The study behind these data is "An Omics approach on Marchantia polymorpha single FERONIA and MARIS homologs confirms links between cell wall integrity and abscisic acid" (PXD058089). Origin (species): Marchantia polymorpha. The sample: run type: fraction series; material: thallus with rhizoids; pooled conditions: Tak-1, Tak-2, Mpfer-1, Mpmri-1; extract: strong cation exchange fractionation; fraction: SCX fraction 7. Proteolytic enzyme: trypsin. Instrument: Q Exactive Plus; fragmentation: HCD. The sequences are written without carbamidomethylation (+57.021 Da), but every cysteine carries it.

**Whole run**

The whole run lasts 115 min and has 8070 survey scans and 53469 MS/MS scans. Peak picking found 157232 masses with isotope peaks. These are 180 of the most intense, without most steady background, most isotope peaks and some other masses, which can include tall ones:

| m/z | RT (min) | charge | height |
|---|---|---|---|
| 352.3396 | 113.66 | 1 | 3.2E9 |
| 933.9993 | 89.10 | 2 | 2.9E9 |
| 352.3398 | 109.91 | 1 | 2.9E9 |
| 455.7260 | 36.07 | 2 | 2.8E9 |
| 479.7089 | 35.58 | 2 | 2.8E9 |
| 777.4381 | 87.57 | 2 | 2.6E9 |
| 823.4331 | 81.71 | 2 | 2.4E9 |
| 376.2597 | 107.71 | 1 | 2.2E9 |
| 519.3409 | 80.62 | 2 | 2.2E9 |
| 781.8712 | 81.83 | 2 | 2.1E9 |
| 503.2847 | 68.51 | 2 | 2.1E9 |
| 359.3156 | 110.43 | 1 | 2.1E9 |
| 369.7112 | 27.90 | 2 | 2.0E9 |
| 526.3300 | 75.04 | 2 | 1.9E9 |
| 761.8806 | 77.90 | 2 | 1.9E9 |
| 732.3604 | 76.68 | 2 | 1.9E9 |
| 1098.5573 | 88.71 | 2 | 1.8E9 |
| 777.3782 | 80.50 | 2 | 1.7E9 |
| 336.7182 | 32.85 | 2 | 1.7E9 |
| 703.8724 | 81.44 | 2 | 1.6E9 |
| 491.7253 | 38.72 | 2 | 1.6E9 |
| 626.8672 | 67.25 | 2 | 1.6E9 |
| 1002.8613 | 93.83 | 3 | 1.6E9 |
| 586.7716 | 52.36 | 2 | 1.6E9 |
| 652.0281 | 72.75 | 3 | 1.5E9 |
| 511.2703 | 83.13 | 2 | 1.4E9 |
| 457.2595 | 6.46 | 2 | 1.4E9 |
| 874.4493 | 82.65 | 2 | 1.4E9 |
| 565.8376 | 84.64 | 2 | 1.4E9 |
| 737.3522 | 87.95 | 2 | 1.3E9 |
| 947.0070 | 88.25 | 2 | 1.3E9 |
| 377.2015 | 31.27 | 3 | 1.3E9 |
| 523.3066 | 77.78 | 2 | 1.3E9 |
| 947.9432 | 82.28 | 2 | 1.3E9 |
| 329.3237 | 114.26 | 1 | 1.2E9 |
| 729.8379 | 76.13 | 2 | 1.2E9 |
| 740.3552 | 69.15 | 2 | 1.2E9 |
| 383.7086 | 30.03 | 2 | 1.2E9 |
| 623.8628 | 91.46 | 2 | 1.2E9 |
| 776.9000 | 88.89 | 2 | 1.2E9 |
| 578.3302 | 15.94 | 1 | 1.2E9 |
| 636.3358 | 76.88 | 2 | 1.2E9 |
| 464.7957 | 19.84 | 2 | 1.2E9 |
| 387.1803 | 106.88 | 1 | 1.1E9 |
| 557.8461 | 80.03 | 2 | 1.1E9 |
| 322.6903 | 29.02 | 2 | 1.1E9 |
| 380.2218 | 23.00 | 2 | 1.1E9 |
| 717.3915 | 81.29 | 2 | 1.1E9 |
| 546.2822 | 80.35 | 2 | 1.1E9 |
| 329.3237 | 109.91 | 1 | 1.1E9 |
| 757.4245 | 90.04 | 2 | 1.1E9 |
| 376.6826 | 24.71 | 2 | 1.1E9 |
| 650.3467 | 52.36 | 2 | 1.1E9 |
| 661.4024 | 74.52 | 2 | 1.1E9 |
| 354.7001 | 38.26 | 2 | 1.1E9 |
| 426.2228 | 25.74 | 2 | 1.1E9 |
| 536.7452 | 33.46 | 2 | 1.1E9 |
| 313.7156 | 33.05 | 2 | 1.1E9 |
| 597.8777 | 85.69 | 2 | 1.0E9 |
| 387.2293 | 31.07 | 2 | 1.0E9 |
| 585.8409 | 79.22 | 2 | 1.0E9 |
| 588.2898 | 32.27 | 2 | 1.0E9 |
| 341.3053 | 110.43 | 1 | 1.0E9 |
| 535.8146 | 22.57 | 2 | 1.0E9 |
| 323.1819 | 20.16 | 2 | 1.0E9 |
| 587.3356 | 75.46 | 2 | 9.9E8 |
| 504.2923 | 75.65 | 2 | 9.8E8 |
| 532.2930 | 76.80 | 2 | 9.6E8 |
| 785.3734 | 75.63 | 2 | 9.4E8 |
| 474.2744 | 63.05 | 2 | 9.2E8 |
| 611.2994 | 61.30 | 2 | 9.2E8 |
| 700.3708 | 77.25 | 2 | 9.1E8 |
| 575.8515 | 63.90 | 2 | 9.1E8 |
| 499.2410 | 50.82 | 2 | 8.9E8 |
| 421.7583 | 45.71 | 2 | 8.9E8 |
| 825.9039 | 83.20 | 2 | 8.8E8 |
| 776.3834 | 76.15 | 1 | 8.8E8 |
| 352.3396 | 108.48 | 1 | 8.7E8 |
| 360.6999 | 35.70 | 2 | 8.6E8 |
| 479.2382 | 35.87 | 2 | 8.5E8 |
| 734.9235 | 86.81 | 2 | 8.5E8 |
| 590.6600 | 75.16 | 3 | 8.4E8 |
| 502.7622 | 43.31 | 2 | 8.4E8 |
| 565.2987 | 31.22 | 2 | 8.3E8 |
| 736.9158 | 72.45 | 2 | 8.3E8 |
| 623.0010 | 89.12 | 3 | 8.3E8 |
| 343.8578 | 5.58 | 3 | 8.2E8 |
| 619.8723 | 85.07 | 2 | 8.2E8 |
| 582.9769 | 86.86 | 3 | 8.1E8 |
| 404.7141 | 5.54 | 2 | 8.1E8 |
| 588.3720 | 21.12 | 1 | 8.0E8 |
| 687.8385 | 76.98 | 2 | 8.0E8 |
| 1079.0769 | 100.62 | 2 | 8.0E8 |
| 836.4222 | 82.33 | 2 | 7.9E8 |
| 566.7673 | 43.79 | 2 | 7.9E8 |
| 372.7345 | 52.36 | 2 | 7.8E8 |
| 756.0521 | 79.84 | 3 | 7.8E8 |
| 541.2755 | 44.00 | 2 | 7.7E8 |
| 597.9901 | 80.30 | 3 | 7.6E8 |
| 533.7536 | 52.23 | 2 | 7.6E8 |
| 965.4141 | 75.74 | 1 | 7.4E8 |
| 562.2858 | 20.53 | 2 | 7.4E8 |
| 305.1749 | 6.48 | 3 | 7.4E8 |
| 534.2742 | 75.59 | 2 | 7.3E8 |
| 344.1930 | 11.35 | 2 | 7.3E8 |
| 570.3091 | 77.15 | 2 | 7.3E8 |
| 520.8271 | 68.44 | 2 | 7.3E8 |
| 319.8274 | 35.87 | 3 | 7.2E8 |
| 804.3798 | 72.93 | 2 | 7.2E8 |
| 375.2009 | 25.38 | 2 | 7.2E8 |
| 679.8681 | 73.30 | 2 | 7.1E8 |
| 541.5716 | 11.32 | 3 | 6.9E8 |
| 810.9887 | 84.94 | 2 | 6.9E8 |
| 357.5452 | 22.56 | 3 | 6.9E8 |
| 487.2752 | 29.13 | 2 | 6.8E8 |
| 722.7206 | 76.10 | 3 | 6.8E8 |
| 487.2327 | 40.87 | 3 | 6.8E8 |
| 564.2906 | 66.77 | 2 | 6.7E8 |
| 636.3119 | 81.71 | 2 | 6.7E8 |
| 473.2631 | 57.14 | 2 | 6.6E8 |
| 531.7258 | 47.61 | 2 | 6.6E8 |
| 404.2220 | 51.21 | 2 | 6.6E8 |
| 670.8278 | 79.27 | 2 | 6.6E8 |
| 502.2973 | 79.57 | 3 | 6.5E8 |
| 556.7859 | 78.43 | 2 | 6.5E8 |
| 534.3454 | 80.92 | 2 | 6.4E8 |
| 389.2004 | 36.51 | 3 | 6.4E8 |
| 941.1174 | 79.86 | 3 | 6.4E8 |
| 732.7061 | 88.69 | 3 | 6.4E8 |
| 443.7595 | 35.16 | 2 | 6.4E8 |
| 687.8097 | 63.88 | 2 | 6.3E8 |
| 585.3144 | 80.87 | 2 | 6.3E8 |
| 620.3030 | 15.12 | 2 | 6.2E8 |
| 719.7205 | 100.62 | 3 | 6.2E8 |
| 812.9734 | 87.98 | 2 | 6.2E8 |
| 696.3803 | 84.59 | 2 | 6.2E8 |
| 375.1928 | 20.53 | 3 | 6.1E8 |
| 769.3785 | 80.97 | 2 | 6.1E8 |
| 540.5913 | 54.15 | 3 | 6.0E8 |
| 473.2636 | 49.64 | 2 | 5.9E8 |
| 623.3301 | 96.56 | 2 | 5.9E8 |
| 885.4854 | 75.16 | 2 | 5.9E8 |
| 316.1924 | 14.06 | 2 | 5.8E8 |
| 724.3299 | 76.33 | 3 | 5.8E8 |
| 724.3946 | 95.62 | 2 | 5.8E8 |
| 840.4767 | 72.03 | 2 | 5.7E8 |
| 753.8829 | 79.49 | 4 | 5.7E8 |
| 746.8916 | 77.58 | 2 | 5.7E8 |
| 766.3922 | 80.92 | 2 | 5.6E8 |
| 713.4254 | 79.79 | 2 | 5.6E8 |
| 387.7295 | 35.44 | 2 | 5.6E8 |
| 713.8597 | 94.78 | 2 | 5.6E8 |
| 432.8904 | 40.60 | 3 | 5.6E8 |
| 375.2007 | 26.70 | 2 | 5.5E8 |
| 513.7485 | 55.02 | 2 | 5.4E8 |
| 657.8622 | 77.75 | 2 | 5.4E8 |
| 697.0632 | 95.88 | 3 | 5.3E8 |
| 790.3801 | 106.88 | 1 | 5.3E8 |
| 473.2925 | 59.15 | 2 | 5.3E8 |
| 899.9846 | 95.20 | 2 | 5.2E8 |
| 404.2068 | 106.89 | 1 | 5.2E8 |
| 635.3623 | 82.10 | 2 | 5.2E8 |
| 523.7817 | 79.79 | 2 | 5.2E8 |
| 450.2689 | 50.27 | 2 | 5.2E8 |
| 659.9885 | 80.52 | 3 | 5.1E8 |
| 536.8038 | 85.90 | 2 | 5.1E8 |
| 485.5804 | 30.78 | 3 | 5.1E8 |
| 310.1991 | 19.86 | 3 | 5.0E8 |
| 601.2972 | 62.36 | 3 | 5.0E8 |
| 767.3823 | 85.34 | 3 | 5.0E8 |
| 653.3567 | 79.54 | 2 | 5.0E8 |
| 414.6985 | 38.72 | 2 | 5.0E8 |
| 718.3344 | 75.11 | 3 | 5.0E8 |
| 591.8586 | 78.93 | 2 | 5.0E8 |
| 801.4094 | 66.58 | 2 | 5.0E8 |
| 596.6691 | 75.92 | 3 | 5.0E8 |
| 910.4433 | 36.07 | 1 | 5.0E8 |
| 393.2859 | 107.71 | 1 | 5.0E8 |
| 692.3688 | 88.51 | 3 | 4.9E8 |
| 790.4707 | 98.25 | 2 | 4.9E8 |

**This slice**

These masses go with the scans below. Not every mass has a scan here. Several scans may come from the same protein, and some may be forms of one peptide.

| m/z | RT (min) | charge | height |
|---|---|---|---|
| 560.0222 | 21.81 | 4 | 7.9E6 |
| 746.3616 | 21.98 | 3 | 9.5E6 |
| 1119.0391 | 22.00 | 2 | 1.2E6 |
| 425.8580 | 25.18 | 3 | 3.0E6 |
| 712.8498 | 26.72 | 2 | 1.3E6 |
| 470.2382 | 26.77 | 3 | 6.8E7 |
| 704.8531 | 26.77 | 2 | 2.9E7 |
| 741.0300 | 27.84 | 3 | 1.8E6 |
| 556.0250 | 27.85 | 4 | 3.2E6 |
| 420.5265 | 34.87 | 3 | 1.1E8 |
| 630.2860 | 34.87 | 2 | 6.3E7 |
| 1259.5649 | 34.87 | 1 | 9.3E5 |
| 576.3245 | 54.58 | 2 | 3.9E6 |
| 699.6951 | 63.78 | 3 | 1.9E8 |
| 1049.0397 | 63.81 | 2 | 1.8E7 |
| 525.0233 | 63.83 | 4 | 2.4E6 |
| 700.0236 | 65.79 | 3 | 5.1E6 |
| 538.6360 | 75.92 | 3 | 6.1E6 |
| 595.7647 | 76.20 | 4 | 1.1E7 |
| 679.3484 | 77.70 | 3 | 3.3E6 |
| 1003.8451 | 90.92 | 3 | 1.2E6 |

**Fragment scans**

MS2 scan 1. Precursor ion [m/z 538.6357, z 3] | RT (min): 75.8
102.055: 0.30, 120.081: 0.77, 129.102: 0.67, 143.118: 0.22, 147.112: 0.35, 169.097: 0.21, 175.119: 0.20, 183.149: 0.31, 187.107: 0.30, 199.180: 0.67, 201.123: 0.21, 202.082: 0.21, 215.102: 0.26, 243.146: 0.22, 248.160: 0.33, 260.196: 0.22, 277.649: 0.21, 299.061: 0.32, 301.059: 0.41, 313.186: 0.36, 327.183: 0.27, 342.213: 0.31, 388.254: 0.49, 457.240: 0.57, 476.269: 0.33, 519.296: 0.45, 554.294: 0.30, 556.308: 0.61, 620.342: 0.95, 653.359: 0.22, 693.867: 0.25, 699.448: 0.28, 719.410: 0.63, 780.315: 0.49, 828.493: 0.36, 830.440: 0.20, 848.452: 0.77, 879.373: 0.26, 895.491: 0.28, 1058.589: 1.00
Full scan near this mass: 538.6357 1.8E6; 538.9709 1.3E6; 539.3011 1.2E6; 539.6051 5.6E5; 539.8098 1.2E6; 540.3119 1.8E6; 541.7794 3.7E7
Sequence: VDNKVPIEVTMGALK (confidence 99%)
Protein: NADP-dependent oxidoreductase domain-containing protein (AXG93_2891s1560, A0A176WNC9)
Peak assignments:
- immonium E, 102.055
- y1-H2O, 129.102
- y1, 147.112
- a2, 187.107
- internal VT, 201.123
- b2, 215.102
- internal NK, 243.146
- y2, 260.196
- b6++, 327.183
- internal NKV, 342.213
- y4, 388.254
- b4, 457.240
- y5, 519.296
- b5, 556.308
- y6, 620.342
- b6, 653.359
- y7, 719.410
- y8-H2O, 830.440
- y8, 848.452
- b8, 895.491
- y10, 1058.589

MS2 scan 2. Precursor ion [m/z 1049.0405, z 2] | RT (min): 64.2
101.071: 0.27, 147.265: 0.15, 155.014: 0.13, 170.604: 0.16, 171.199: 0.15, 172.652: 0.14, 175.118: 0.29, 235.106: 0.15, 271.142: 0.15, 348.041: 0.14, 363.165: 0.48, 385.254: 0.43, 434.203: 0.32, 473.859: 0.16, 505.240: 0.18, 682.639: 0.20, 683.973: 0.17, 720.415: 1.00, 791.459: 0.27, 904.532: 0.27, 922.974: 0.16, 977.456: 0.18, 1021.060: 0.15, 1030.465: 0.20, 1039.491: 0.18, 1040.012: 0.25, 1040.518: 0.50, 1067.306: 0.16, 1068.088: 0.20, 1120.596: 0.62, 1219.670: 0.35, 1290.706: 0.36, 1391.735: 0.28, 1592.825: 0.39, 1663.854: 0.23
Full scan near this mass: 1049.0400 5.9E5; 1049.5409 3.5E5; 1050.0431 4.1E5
Sequence: AYQAASNTAVTDLAPTHPIR (confidence 99%)
Protein: 14-3-3 domain-containing protein (Mp_7g14230, A0AAF6BZG6)
Peak assignments:
- immonium Q, 101.071
- y1, 175.118
- b2, 235.106
- b3, 363.165
- y3, 385.254
- b4, 434.203
- b5, 505.240
- y6, 720.415
- y7, 791.459
- y8, 904.532
- y18-H2O++, 922.974
- b10, 977.456
- precursor-NH3++, 1040.518
- y10, 1120.596
- y11, 1219.670
- y12, 1290.706
- y15, 1592.825
- y16, 1663.854

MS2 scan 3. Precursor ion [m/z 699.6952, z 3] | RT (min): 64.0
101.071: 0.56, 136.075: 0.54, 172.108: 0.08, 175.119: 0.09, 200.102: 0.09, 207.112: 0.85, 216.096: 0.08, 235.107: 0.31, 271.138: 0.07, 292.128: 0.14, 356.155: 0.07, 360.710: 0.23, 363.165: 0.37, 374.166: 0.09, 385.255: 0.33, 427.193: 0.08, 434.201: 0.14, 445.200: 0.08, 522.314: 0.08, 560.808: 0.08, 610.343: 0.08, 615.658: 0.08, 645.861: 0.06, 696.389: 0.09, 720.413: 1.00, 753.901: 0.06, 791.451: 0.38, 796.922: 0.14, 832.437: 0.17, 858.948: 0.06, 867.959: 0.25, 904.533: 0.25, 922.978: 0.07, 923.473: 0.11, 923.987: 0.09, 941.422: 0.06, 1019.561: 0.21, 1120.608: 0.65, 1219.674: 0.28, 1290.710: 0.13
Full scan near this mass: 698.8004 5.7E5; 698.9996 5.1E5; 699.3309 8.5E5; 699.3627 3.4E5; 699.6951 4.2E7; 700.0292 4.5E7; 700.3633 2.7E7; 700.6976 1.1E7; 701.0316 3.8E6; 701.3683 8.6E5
Same neutral mass as scan 2, at another charge and at about the same time. Recurring here: that scan's y1, y3, y6, y7, y8, y10, y11 and y12.
Sequence: AYQAASNTAVTDLAPTHPIR (confidence 99%)
Protein: 14-3-3 domain-containing protein (Mp_7g14230, A0AAF6BZG6)
Peak assignments:
- immonium Q, 101.071
- immonium Y, 136.075
- internal QA-CO, 172.108
- y1, 175.119
- internal QA, 200.102
- a2, 207.112
- internal NT, 216.096
- b2, 235.107
- internal QAA, 271.138
- internal YQ, 292.128
- y6++, 360.710
- b3, 363.165
- internal ASNT, 374.166
- y3, 385.255
- b4, 434.201
- y4, 522.314
- y10++, 560.808
- y11++, 610.343
- y12++, 645.861
- y13++, 696.389
- y6, 720.413
- y7, 791.451
- y15++, 796.922
- y16++, 832.437
- y17-H2O++, 858.948
- y17++, 867.959
- y8, 904.533
- y18-H2O++, 922.978
- y18-NH3++, 923.473
- y9, 1019.561
- y10, 1120.608
- y11, 1219.674
- y12, 1290.710

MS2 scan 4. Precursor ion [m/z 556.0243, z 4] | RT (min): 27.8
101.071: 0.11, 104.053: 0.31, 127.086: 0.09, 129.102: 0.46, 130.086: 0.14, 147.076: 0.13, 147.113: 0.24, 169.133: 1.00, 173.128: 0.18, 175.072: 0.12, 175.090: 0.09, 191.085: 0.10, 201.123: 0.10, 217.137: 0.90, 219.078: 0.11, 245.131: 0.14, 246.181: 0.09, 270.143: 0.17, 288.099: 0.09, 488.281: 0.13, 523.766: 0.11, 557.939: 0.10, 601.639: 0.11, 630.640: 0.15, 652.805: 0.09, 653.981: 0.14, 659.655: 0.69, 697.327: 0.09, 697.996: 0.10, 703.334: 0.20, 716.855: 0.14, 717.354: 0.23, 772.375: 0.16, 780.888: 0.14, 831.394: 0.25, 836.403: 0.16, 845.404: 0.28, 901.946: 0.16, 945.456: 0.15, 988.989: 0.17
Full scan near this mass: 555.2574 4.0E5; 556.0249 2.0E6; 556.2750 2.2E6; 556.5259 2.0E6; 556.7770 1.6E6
Sequence: IMSSIEQKEESKNNDQNVK (confidence 99%)
Protein: 14-3-3 domain-containing protein (Mp_7g14230, A0AAF6BZG6)
Peak assignments:
- immonium Q, 101.071
- immonium M, 104.053
- y1-H2O, 129.102
- y1-NH3, 130.086
- internal SS-CO, 147.076
- y1, 147.113
- internal SI-CO, 173.128
- internal SS, 175.072
- internal MS-CO, 191.085
- internal SI, 201.123
- a2, 217.137
- internal MS, 219.078
- b2, 245.131
- y2, 246.181
- y4, 488.281
- b9++, 523.766
- y15+++, 601.639
- y16+++, 630.640
- y11++, 652.805
- y17+++, 659.655
- y18+++, 703.334
- y12++, 716.855
- y6, 717.354
- y13-NH3++, 772.375
- y13++, 780.888
- y7, 831.394
- y14-H2O++, 836.403
- y14++, 845.404
- y15++, 901.946
- y16++, 945.456
- y17++, 988.989

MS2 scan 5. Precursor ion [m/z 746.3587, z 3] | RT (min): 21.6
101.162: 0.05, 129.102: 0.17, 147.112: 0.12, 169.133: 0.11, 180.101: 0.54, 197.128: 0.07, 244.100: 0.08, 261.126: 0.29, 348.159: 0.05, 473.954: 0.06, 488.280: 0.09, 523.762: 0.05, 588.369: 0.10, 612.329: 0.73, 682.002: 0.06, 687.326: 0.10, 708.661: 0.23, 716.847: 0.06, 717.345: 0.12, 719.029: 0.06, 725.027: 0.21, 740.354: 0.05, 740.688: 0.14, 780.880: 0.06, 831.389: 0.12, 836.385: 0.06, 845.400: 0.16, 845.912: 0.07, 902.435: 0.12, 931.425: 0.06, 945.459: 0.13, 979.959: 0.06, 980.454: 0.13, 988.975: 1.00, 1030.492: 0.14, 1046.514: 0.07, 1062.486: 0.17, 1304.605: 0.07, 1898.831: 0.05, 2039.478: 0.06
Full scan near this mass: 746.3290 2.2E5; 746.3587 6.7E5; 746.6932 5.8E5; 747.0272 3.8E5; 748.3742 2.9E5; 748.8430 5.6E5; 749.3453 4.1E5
Relative to scan 4, the neutral mass is about 15.99 Da heavier. The peaks in common include that scan's y4, y6, y7, y12++, y13++, y14++, y16++ and y17++. Shifted by that mass, divided by the ion's charge: scan 4's y18+++ to 708.661.
Sequence: IM(+15.99)SSIEQKEESKNNDQNVK (confidence 99%)
Protein: 14-3-3 domain-containing protein (Mp_7g14230, A0AAF6BZG6)
Peak assignments:
- y1-H2O, 129.102
- y1, 147.112
- b2-CH4SO, 197.128
- b2, 261.126
- b3, 348.159
- y4, 488.280
- y9++, 523.762
- y18+++, 708.661
- y12++, 716.847
- y6, 717.345
- precursor-CH4SO+++, 725.027
- precursor-H2O+++, 740.354
- precursor-NH3+++, 740.688
- y13++, 780.880
- y7, 831.389
- y14-H2O++, 836.385
- y14++, 845.400
- y16++, 945.459
- y17-H2O++, 979.959
- y17-NH3++, 980.454
- y17++, 988.975
- y18-CH4SO++, 1030.492
- y9, 1046.514
- y18++, 1062.486
- y11, 1304.605

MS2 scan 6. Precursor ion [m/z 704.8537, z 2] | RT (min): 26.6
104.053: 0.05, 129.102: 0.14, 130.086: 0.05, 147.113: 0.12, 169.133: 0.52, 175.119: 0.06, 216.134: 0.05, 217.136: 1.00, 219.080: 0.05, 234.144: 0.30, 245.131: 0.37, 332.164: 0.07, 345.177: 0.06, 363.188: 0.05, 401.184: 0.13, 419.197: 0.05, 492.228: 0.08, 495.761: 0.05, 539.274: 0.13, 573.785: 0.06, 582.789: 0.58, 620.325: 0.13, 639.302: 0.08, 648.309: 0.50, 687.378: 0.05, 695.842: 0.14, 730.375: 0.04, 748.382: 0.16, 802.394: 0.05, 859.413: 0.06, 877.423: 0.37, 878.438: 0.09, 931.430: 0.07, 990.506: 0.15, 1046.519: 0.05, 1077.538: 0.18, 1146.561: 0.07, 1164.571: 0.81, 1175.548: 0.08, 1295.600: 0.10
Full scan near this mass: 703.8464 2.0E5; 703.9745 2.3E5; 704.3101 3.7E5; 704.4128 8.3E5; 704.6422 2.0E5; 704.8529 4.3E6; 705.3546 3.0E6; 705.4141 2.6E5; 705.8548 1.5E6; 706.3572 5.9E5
Compared with scan 4, the neutral mass is about 812.38 Da lighter. The peaks in common include that scan's b2 and y1. Shifted by that mass, divided by the ion's charge: that scan's y15++ to 495.761 (y8++ here), y16++ to 539.274 (y9++ here), y17++ to 582.789 (y10++ here).
Sequence: IMSSIEQKEESK (confidence 99%)
Protein: 14-3-3 domain-containing protein (Mp_7g14230, A0AAF6BZG6)
Peak assignments:
- immonium M, 104.053
- y1-H2O, 129.102
- y1-NH3, 130.086
- y1, 147.113
- y2-H2O, 216.134
- a2, 217.136
- internal MS, 219.080
- y2, 234.144
- b2, 245.131
- b3, 332.164
- y3-H2O, 345.177
- y3, 363.188
- b4-H2O, 401.184
- b4, 419.197
- y4, 492.228
- y8++, 495.761
- y9++, 539.274
- y10-H2O++, 573.785
- y10++, 582.789
- y5, 620.325
- y11-H2O++, 639.302
- y11++, 648.309
- precursor-H2O++, 695.842
- y6-H2O, 730.375
- y6, 748.382
- y7-H2O, 859.413
- y7, 877.423
- y8, 990.506
- b9, 1046.519
- y9, 1077.538
- y10-H2O, 1146.561
- y10, 1164.571
- b10, 1175.548
- y11, 1295.600

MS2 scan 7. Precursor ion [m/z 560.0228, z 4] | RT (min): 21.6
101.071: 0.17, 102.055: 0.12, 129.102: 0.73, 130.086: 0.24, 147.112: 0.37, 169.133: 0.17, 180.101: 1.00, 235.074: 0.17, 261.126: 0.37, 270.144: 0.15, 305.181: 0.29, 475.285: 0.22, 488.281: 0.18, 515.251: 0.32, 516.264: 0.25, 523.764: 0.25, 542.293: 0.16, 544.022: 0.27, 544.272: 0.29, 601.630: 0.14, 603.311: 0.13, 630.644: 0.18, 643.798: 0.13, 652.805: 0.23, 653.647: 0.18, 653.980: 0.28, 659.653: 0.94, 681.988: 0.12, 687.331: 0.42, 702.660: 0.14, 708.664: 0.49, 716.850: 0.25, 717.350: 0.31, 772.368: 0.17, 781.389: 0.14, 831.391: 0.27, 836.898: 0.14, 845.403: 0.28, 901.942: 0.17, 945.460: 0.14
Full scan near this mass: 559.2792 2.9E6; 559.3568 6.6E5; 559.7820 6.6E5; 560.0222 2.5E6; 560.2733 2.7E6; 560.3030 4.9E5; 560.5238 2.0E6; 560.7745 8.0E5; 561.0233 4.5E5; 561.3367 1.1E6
The same neutral mass as scan 5, at another charge and at about the same time. Recurring here: scan 5's y4, y6, y7, y9++, y12++, y14++, y16++ and y18+++.
Sequence: IM(+15.99)SSIEQKEESKNNDQNVK (confidence 99%)
Protein: 14-3-3 domain-containing protein (Mp_7g14230, A0AAF6BZG6)
Peak assignments:
- immonium Q, 101.071
- immonium E, 102.055
- y1-H2O, 129.102
- y1-NH3, 130.086
- y1, 147.112
- internal M(+15.99)S, 235.074
- b2, 261.126
- y4, 488.281
- y9-NH3++, 515.251
- y9++, 523.764
- precursor-CH4SO++++, 544.022
- precursor-CH4SO++++ isotope, 544.272
- y15+++, 601.630
- y5, 603.311
- y16+++, 630.644
- y11-H2O++, 643.798
- y11++, 652.805
- y17+++, 659.653
- y18+++, 708.664
- y12++, 716.850
- y6, 717.350
- y13-NH3++, 772.368
- y7, 831.391
- y14++, 845.403
- y15++, 901.942
- y16++, 945.460

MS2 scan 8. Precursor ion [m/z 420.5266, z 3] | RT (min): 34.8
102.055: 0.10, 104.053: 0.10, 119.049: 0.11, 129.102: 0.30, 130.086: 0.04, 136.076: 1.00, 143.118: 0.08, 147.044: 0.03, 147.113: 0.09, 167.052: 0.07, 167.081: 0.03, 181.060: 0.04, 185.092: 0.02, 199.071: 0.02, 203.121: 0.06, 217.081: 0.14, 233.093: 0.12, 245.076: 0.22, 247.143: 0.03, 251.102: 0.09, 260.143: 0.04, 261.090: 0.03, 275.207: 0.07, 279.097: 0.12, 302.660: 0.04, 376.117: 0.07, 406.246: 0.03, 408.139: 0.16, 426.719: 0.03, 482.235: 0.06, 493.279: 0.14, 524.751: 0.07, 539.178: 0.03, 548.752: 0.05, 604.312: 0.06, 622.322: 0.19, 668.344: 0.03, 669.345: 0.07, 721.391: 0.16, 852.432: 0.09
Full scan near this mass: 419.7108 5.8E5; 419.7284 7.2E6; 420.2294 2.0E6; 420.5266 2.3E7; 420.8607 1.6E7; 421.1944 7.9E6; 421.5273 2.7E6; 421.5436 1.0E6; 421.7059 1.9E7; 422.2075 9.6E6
Sequence: YDEMVESMKK (confidence 99%)
Protein: 14-3-3 domain-containing protein (Mp_7g14230, A0AAF6BZG6)
Peak assignments:
- immonium E, 102.055
- immonium M, 104.053
- y1-H2O, 129.102
- y1-NH3, 130.086
- immonium Y, 136.076
- y1, 147.113
- internal ES-H2O, 199.071
- internal ES, 217.081
- internal DE, 245.076
- y4++, 247.143
- a2, 251.102
- internal MK, 260.143
- b2-H2O, 261.090
- y2, 275.207
- b2, 279.097
- y5-H2O++, 302.660
- internal DEM, 376.117
- y3, 406.246
- b3, 408.139
- y7++, 426.719
- y8-H2O++, 482.235
- y4, 493.279
- b4, 539.178
- y9++, 548.752
- y5-H2O, 604.312
- y5, 622.322
- y6, 721.391
- y7, 852.432

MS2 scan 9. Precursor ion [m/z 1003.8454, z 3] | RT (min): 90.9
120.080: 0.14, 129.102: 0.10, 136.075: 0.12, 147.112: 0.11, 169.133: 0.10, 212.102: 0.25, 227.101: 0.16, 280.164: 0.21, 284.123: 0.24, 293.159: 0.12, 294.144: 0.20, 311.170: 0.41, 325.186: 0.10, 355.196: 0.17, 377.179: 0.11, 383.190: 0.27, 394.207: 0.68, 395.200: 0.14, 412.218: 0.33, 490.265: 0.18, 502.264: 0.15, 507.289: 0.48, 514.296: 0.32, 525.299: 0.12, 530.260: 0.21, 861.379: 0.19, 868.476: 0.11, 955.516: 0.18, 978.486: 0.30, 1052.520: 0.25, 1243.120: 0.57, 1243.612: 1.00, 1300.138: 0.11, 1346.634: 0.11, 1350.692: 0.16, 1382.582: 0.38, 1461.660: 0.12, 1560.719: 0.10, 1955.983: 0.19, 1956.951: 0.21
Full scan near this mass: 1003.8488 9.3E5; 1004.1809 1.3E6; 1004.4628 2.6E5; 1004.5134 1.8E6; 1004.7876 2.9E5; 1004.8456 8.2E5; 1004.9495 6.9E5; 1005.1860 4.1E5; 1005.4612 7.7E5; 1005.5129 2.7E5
Sequence: NPVTLPADVFPLNAVDFEDSPEKPQAAK (confidence 90%)
Protein: Large ribosomal subunit protein uL23m (AXG93_1864s1340, A0A176WRU2)
Peak assignments:
- immonium F, 120.080
- y1-H2O, 129.102
- y1, 147.112
- b2, 212.102
- internal PE, 227.101
- internal PAD, 284.123
- b3-H2O, 293.159
- b3-NH3, 294.144
- b3, 311.170
- internal PLN, 325.186
- internal PEK, 355.196
- internal PADV, 383.190
- b4-H2O, 394.207
- b4, 412.218
- b5-H2O, 507.289
- y5, 514.296
- b5, 525.299
- internal PADVF, 530.260
- y8, 868.476
- y9, 955.516
- y18++, 978.486
- y10-H2O, 1052.520
- y23++, 1243.120
- y23++ isotope, 1243.612
- y12, 1346.634
- y13, 1461.660
- y18, 1955.983

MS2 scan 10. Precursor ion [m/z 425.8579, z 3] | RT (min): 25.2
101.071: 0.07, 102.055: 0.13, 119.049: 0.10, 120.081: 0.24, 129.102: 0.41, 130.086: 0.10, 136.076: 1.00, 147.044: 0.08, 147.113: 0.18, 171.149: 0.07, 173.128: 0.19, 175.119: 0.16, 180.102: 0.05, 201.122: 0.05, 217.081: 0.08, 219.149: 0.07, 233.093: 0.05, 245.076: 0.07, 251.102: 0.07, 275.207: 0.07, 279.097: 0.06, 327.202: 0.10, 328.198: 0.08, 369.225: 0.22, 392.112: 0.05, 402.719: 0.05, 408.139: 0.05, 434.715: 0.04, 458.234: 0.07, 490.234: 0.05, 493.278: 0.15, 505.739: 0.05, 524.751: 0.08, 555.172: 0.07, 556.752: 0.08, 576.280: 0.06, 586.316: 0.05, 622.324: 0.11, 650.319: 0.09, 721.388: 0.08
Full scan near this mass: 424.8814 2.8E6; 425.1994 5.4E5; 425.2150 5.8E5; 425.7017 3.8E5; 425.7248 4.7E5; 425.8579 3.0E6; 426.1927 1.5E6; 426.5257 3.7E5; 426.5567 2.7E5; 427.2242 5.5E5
Compared with scan 8, the neutral mass is about 15.99 Da heavier. Shared peaks include scan 8's b2, b3, y1, y2, y4, y5 and y6. Shifted by that mass, divided by the ion's charge: scan 8's b4 to 555.172, y7++ to 434.715, y9++ to 556.752.
Sequence: YDEM(+15.99)VESMKK (confidence 99%)
Protein: 14-3-3 domain-containing protein (Mp_7g14230, A0AAF6BZG6)
Peak assignments:
- immonium E, 102.055
- y1-H2O, 129.102
- y1-NH3, 130.086
- immonium Y, 136.076
- y1, 147.113
- internal ES, 217.081
- internal DE, 245.076
- a2, 251.102
- y2, 275.207
- b2, 279.097
- internal DEM(+15.99), 392.112
- y7-CH4SO++, 402.719
- b3, 408.139
- y7++, 434.715
- y8-H2O++, 490.234
- y4, 493.278
- y9-CH4SO++, 524.751
- b4, 555.172
- y9++, 556.752
- y5, 622.324
- y6, 721.388

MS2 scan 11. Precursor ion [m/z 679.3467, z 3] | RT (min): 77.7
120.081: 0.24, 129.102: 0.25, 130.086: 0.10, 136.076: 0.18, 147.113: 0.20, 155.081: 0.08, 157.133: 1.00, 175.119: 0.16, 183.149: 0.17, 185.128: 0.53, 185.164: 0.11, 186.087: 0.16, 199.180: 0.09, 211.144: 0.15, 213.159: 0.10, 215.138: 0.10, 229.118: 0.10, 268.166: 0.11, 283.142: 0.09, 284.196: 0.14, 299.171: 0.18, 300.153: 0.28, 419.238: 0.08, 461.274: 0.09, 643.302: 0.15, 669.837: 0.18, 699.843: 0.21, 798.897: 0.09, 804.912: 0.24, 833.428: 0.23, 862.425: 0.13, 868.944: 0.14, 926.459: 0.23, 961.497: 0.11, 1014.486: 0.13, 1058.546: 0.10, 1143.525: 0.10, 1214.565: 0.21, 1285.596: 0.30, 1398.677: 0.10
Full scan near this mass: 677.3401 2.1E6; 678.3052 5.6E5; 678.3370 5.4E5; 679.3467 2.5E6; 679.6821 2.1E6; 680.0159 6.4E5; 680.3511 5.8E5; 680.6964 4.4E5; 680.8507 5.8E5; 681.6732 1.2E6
Sequence: ALDAGPIIAAESHDVDSNIK (confidence 99%)
Protein: methionyl-tRNA formyltransferase (AXG93_3509s1050, A0A176VRX3)
Peak assignments:
- y1-H2O, 129.102
- y1-NH3, 130.086
- y1, 147.113
- internal GP, 155.081
- a2, 157.133
- internal PI-CO, 183.149
- b2, 185.128
- internal PI, 211.144
- internal LD, 229.118
- internal GPI, 268.166
- b3, 300.153
- y4, 461.274
- y12++, 643.302
- y13++, 699.843
- y15++, 804.912
- y16++, 833.428
- y17++, 868.944
- y18++, 926.459
- y9, 1014.486
- y10, 1143.525
- y11, 1214.565
- y12, 1285.596
- y13, 1398.677

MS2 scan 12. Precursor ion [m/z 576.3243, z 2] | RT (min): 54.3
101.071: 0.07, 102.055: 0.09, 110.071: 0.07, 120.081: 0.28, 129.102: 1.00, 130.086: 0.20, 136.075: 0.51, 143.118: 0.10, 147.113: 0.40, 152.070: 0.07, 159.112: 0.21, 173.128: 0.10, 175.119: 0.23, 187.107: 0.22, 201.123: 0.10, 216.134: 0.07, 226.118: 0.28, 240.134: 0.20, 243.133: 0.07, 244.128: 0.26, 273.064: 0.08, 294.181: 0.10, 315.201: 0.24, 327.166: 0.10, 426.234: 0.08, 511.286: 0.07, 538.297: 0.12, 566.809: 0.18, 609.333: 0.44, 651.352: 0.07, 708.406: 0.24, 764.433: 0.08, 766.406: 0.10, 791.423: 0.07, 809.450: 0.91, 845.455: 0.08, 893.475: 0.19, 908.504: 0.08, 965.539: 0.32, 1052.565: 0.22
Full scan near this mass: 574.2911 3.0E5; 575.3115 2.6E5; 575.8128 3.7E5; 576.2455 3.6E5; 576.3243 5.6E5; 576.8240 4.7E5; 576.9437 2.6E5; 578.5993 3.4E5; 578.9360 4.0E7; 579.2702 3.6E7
Sequence: VSGVTVAYTVR (confidence 99%)
Protein: methionyl-tRNA formyltransferase (AXG93_3509s1050, A0A176VRX3)
Peak assignments:
- immonium Y, 136.075
- a2, 159.112
- internal VT-CO, 173.128
- y1, 175.119
- b2, 187.107
- internal VT, 201.123
- a3, 216.134
- b3-H2O, 226.118
- b3, 244.128
- b5-H2O, 426.234
- y4, 538.297
- y5, 609.333
- y6, 708.406
- y7, 809.450
- y9, 965.539
- y10, 1052.565

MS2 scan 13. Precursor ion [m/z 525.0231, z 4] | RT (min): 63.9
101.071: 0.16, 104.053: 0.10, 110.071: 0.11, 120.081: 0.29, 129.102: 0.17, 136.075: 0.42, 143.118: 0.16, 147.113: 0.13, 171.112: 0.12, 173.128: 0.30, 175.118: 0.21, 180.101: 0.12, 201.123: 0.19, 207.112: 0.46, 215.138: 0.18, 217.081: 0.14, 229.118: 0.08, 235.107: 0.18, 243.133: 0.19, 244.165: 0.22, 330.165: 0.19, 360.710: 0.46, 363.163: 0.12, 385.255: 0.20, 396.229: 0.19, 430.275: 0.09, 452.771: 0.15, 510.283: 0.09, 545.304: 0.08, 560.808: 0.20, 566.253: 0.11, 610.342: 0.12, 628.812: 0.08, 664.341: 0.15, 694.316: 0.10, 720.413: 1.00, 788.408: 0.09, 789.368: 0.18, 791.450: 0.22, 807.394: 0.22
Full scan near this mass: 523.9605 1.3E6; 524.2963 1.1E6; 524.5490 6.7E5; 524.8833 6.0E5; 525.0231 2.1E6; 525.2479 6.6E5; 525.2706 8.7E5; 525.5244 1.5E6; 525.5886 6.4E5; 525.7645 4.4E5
The same neutral mass as scan 3, in a different charge state and at about the same time. Recurring here: that scan's b3, y1, y3, y6, y6++, y7, y10++ and y11++.
Sequence: AYQAASNTAVTDLAPTHPIR (confidence 99%)
Protein: 14-3-3 domain-containing protein (Mp_7g14230, A0AAF6BZG6)
Peak assignments:
- immonium Q, 101.071
- immonium H, 110.071
- immonium Y, 136.075
- internal AV-CO, 143.118
- internal AV, 171.112
- internal VT-CO, 173.128
- y1, 175.118
- internal VT, 201.123
- a2, 207.112
- internal TD, 217.081
- internal DL, 229.118
- b2, 235.107
- internal TDL, 330.165
- y6++, 360.710
- b3, 363.163
- y3, 385.255
- y7++, 396.229
- y8++, 452.771
- y9++, 510.283
- y10++, 560.808
- y11++, 610.342
- y6, 720.413
- y15-NH3++, 788.408
- y7, 791.450

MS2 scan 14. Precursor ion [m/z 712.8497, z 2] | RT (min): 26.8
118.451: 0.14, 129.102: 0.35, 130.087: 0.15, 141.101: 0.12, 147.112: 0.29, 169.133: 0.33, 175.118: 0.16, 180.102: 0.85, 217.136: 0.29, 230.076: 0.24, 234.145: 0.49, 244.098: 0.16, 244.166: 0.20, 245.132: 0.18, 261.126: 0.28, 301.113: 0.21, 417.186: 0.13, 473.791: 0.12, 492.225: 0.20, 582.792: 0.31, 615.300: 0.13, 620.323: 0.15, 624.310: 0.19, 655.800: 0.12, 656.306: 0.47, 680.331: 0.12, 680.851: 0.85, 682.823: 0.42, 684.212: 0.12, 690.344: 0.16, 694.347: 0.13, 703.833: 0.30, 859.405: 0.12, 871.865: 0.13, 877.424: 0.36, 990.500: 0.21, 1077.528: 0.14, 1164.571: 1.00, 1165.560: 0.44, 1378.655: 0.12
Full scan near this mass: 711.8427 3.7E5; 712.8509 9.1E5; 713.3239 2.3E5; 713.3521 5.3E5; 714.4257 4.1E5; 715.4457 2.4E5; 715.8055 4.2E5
Compared with scan 6, this peptide measures about 15.99 Da heavier. The peaks in common include scan 6's y1, y2, y4, y5, y7, y8, y10 and y10++. Moved by the same mass, divided by the ion's charge: scan 6's b2 to 261.126, y11++ to 656.306.
Sequence: IM(+15.99)SSIEQKEESK (confidence 99%)
Protein: 14-3-3 domain-containing protein (Mp_7g14230, A0AAF6BZG6)
Peak assignments:
- y1-H2O, 129.102
- y1-NH3, 130.087
- y1, 147.112
- y2, 234.145
- b2, 261.126
- y4, 492.225
- y10++, 582.792
- y5, 620.323
- y11-CH4SO++, 624.310
- y11++, 656.306
- precursor-CH4SO++, 680.851
- y7-H2O, 859.405
- y7, 877.424
- y8, 990.500
- y10, 1164.571

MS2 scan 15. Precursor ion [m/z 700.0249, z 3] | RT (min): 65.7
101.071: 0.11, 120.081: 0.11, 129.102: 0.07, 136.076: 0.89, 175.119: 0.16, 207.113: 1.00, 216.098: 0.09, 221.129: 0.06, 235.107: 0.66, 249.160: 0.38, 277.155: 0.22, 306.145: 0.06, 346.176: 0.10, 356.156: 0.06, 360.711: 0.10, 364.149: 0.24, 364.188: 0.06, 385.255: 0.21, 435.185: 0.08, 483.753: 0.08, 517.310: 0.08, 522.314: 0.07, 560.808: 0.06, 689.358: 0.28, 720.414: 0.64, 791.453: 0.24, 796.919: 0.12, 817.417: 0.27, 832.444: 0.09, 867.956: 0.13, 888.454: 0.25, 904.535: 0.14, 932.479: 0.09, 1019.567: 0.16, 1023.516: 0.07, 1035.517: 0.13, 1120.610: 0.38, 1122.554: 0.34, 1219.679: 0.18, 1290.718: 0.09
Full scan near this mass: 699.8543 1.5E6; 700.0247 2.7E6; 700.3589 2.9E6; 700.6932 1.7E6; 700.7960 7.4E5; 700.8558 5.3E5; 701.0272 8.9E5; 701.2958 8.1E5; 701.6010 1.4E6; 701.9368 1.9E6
Compared with scan 2, the neutral mass is about 0.99 Da heavier. The peaks in common include scan 2's y1, y3, y6, y7, y8, y10, y11 and y12. Shifted by that mass: scan 2's b3 to 364.149, b4 to 435.185.
Sequence: AYQ(+0.98)AASNTAVTDLAPTHPIR (confidence 99%)
Protein: 14-3-3 domain-containing protein (Mp_7g14230, A0AAF6BZG6)
Peak assignments:
- immonium Y, 136.076
- y1, 175.119
- a2, 207.113
- internal NT, 216.098
- b2, 235.107
- y6++, 360.711
- b3, 364.149
- y3, 385.255
- b4, 435.185
- y4, 522.314
- y10++, 560.808
- y6, 720.414
- y7, 791.453
- y15++, 796.919
- y16++, 832.444
- y17++, 867.956
- y8, 904.535
- y18++, 932.479
- y9, 1019.567
- y10, 1120.610
- y11, 1219.679
- y12, 1290.718

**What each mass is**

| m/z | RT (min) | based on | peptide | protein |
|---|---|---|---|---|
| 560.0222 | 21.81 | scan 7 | IM(+15.99)SSIEQKEESKNNDQNVK | 14-3-3 domain-containing protein (A0AAF6BZG6) |
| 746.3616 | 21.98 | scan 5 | IM(+15.99)SSIEQKEESKNNDQNVK | 14-3-3 domain-containing protein (A0AAF6BZG6) |
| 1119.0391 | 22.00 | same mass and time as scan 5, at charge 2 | IM(+15.99)SSIEQKEESKNNDQNVK | 14-3-3 domain-containing protein (A0AAF6BZG6) |
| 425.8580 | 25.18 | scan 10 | YDEM(+15.99)VESMKK | 14-3-3 domain-containing protein (A0AAF6BZG6) |
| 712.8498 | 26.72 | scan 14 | IM(+15.99)SSIEQKEESK | 14-3-3 domain-containing protein (A0AAF6BZG6) |
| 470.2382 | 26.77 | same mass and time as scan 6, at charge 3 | IMSSIEQKEESK | 14-3-3 domain-containing protein (A0AAF6BZG6) |
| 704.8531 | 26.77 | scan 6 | IMSSIEQKEESK | 14-3-3 domain-containing protein (A0AAF6BZG6) |
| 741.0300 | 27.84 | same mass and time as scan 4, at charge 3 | IMSSIEQKEESKNNDQNVK | 14-3-3 domain-containing protein (A0AAF6BZG6) |
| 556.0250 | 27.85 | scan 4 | IMSSIEQKEESKNNDQNVK | 14-3-3 domain-containing protein (A0AAF6BZG6) |
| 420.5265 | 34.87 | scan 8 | YDEMVESMKK | 14-3-3 domain-containing protein (A0AAF6BZG6) |
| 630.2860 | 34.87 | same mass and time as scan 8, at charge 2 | YDEMVESMKK | 14-3-3 domain-containing protein (A0AAF6BZG6) |
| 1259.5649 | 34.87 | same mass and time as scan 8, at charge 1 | YDEMVESMKK | 14-3-3 domain-containing protein (A0AAF6BZG6) |
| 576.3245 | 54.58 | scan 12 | VSGVTVAYTVR | methionyl-tRNA formyltransferase (A0A176VRX3) |
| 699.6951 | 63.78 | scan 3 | AYQAASNTAVTDLAPTHPIR | 14-3-3 domain-containing protein (A0AAF6BZG6) |
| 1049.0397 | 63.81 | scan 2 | AYQAASNTAVTDLAPTHPIR | 14-3-3 domain-containing protein (A0AAF6BZG6) |
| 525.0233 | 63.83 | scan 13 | AYQAASNTAVTDLAPTHPIR | 14-3-3 domain-containing protein (A0AAF6BZG6) |
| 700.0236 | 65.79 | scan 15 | AYQ(+0.98)AASNTAVTDLAPTHPIR | 14-3-3 domain-containing protein (A0AAF6BZG6) |
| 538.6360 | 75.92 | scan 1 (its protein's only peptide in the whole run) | VDNKVPIEVTMGALK | NADP-dependent oxidoreductase domain-containing protein (A0A176WNC9) (rests on one peptide) |
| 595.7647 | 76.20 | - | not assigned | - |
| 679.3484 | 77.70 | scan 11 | ALDAGPIIAAESHDVDSNIK | methionyl-tRNA formyltransferase (A0A176VRX3) |
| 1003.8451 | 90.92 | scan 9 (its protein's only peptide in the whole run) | NPVTLPADVFPLNAVDFEDSPEKPQAAK | Large ribosomal subunit protein uL23m (A0A176WRU2) (rests on one peptide) |

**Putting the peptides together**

- Scans 2, 3, 4, 5, 6, 7, 8, 10, 13, 14 and 15: 4 peptides of 14-3-3 domain-containing protein (Mp_7g14230, A0AAF6BZG6). These scans cover residues 23-32, 65-83 and 154-173 of its 264 residues.
- Scans 11 and 12: 2 peptides of methionyl-tRNA formyltransferase (AXG93_3509s1050, A0A176VRX3). These scans cover residues 160-190 of its 368 residues.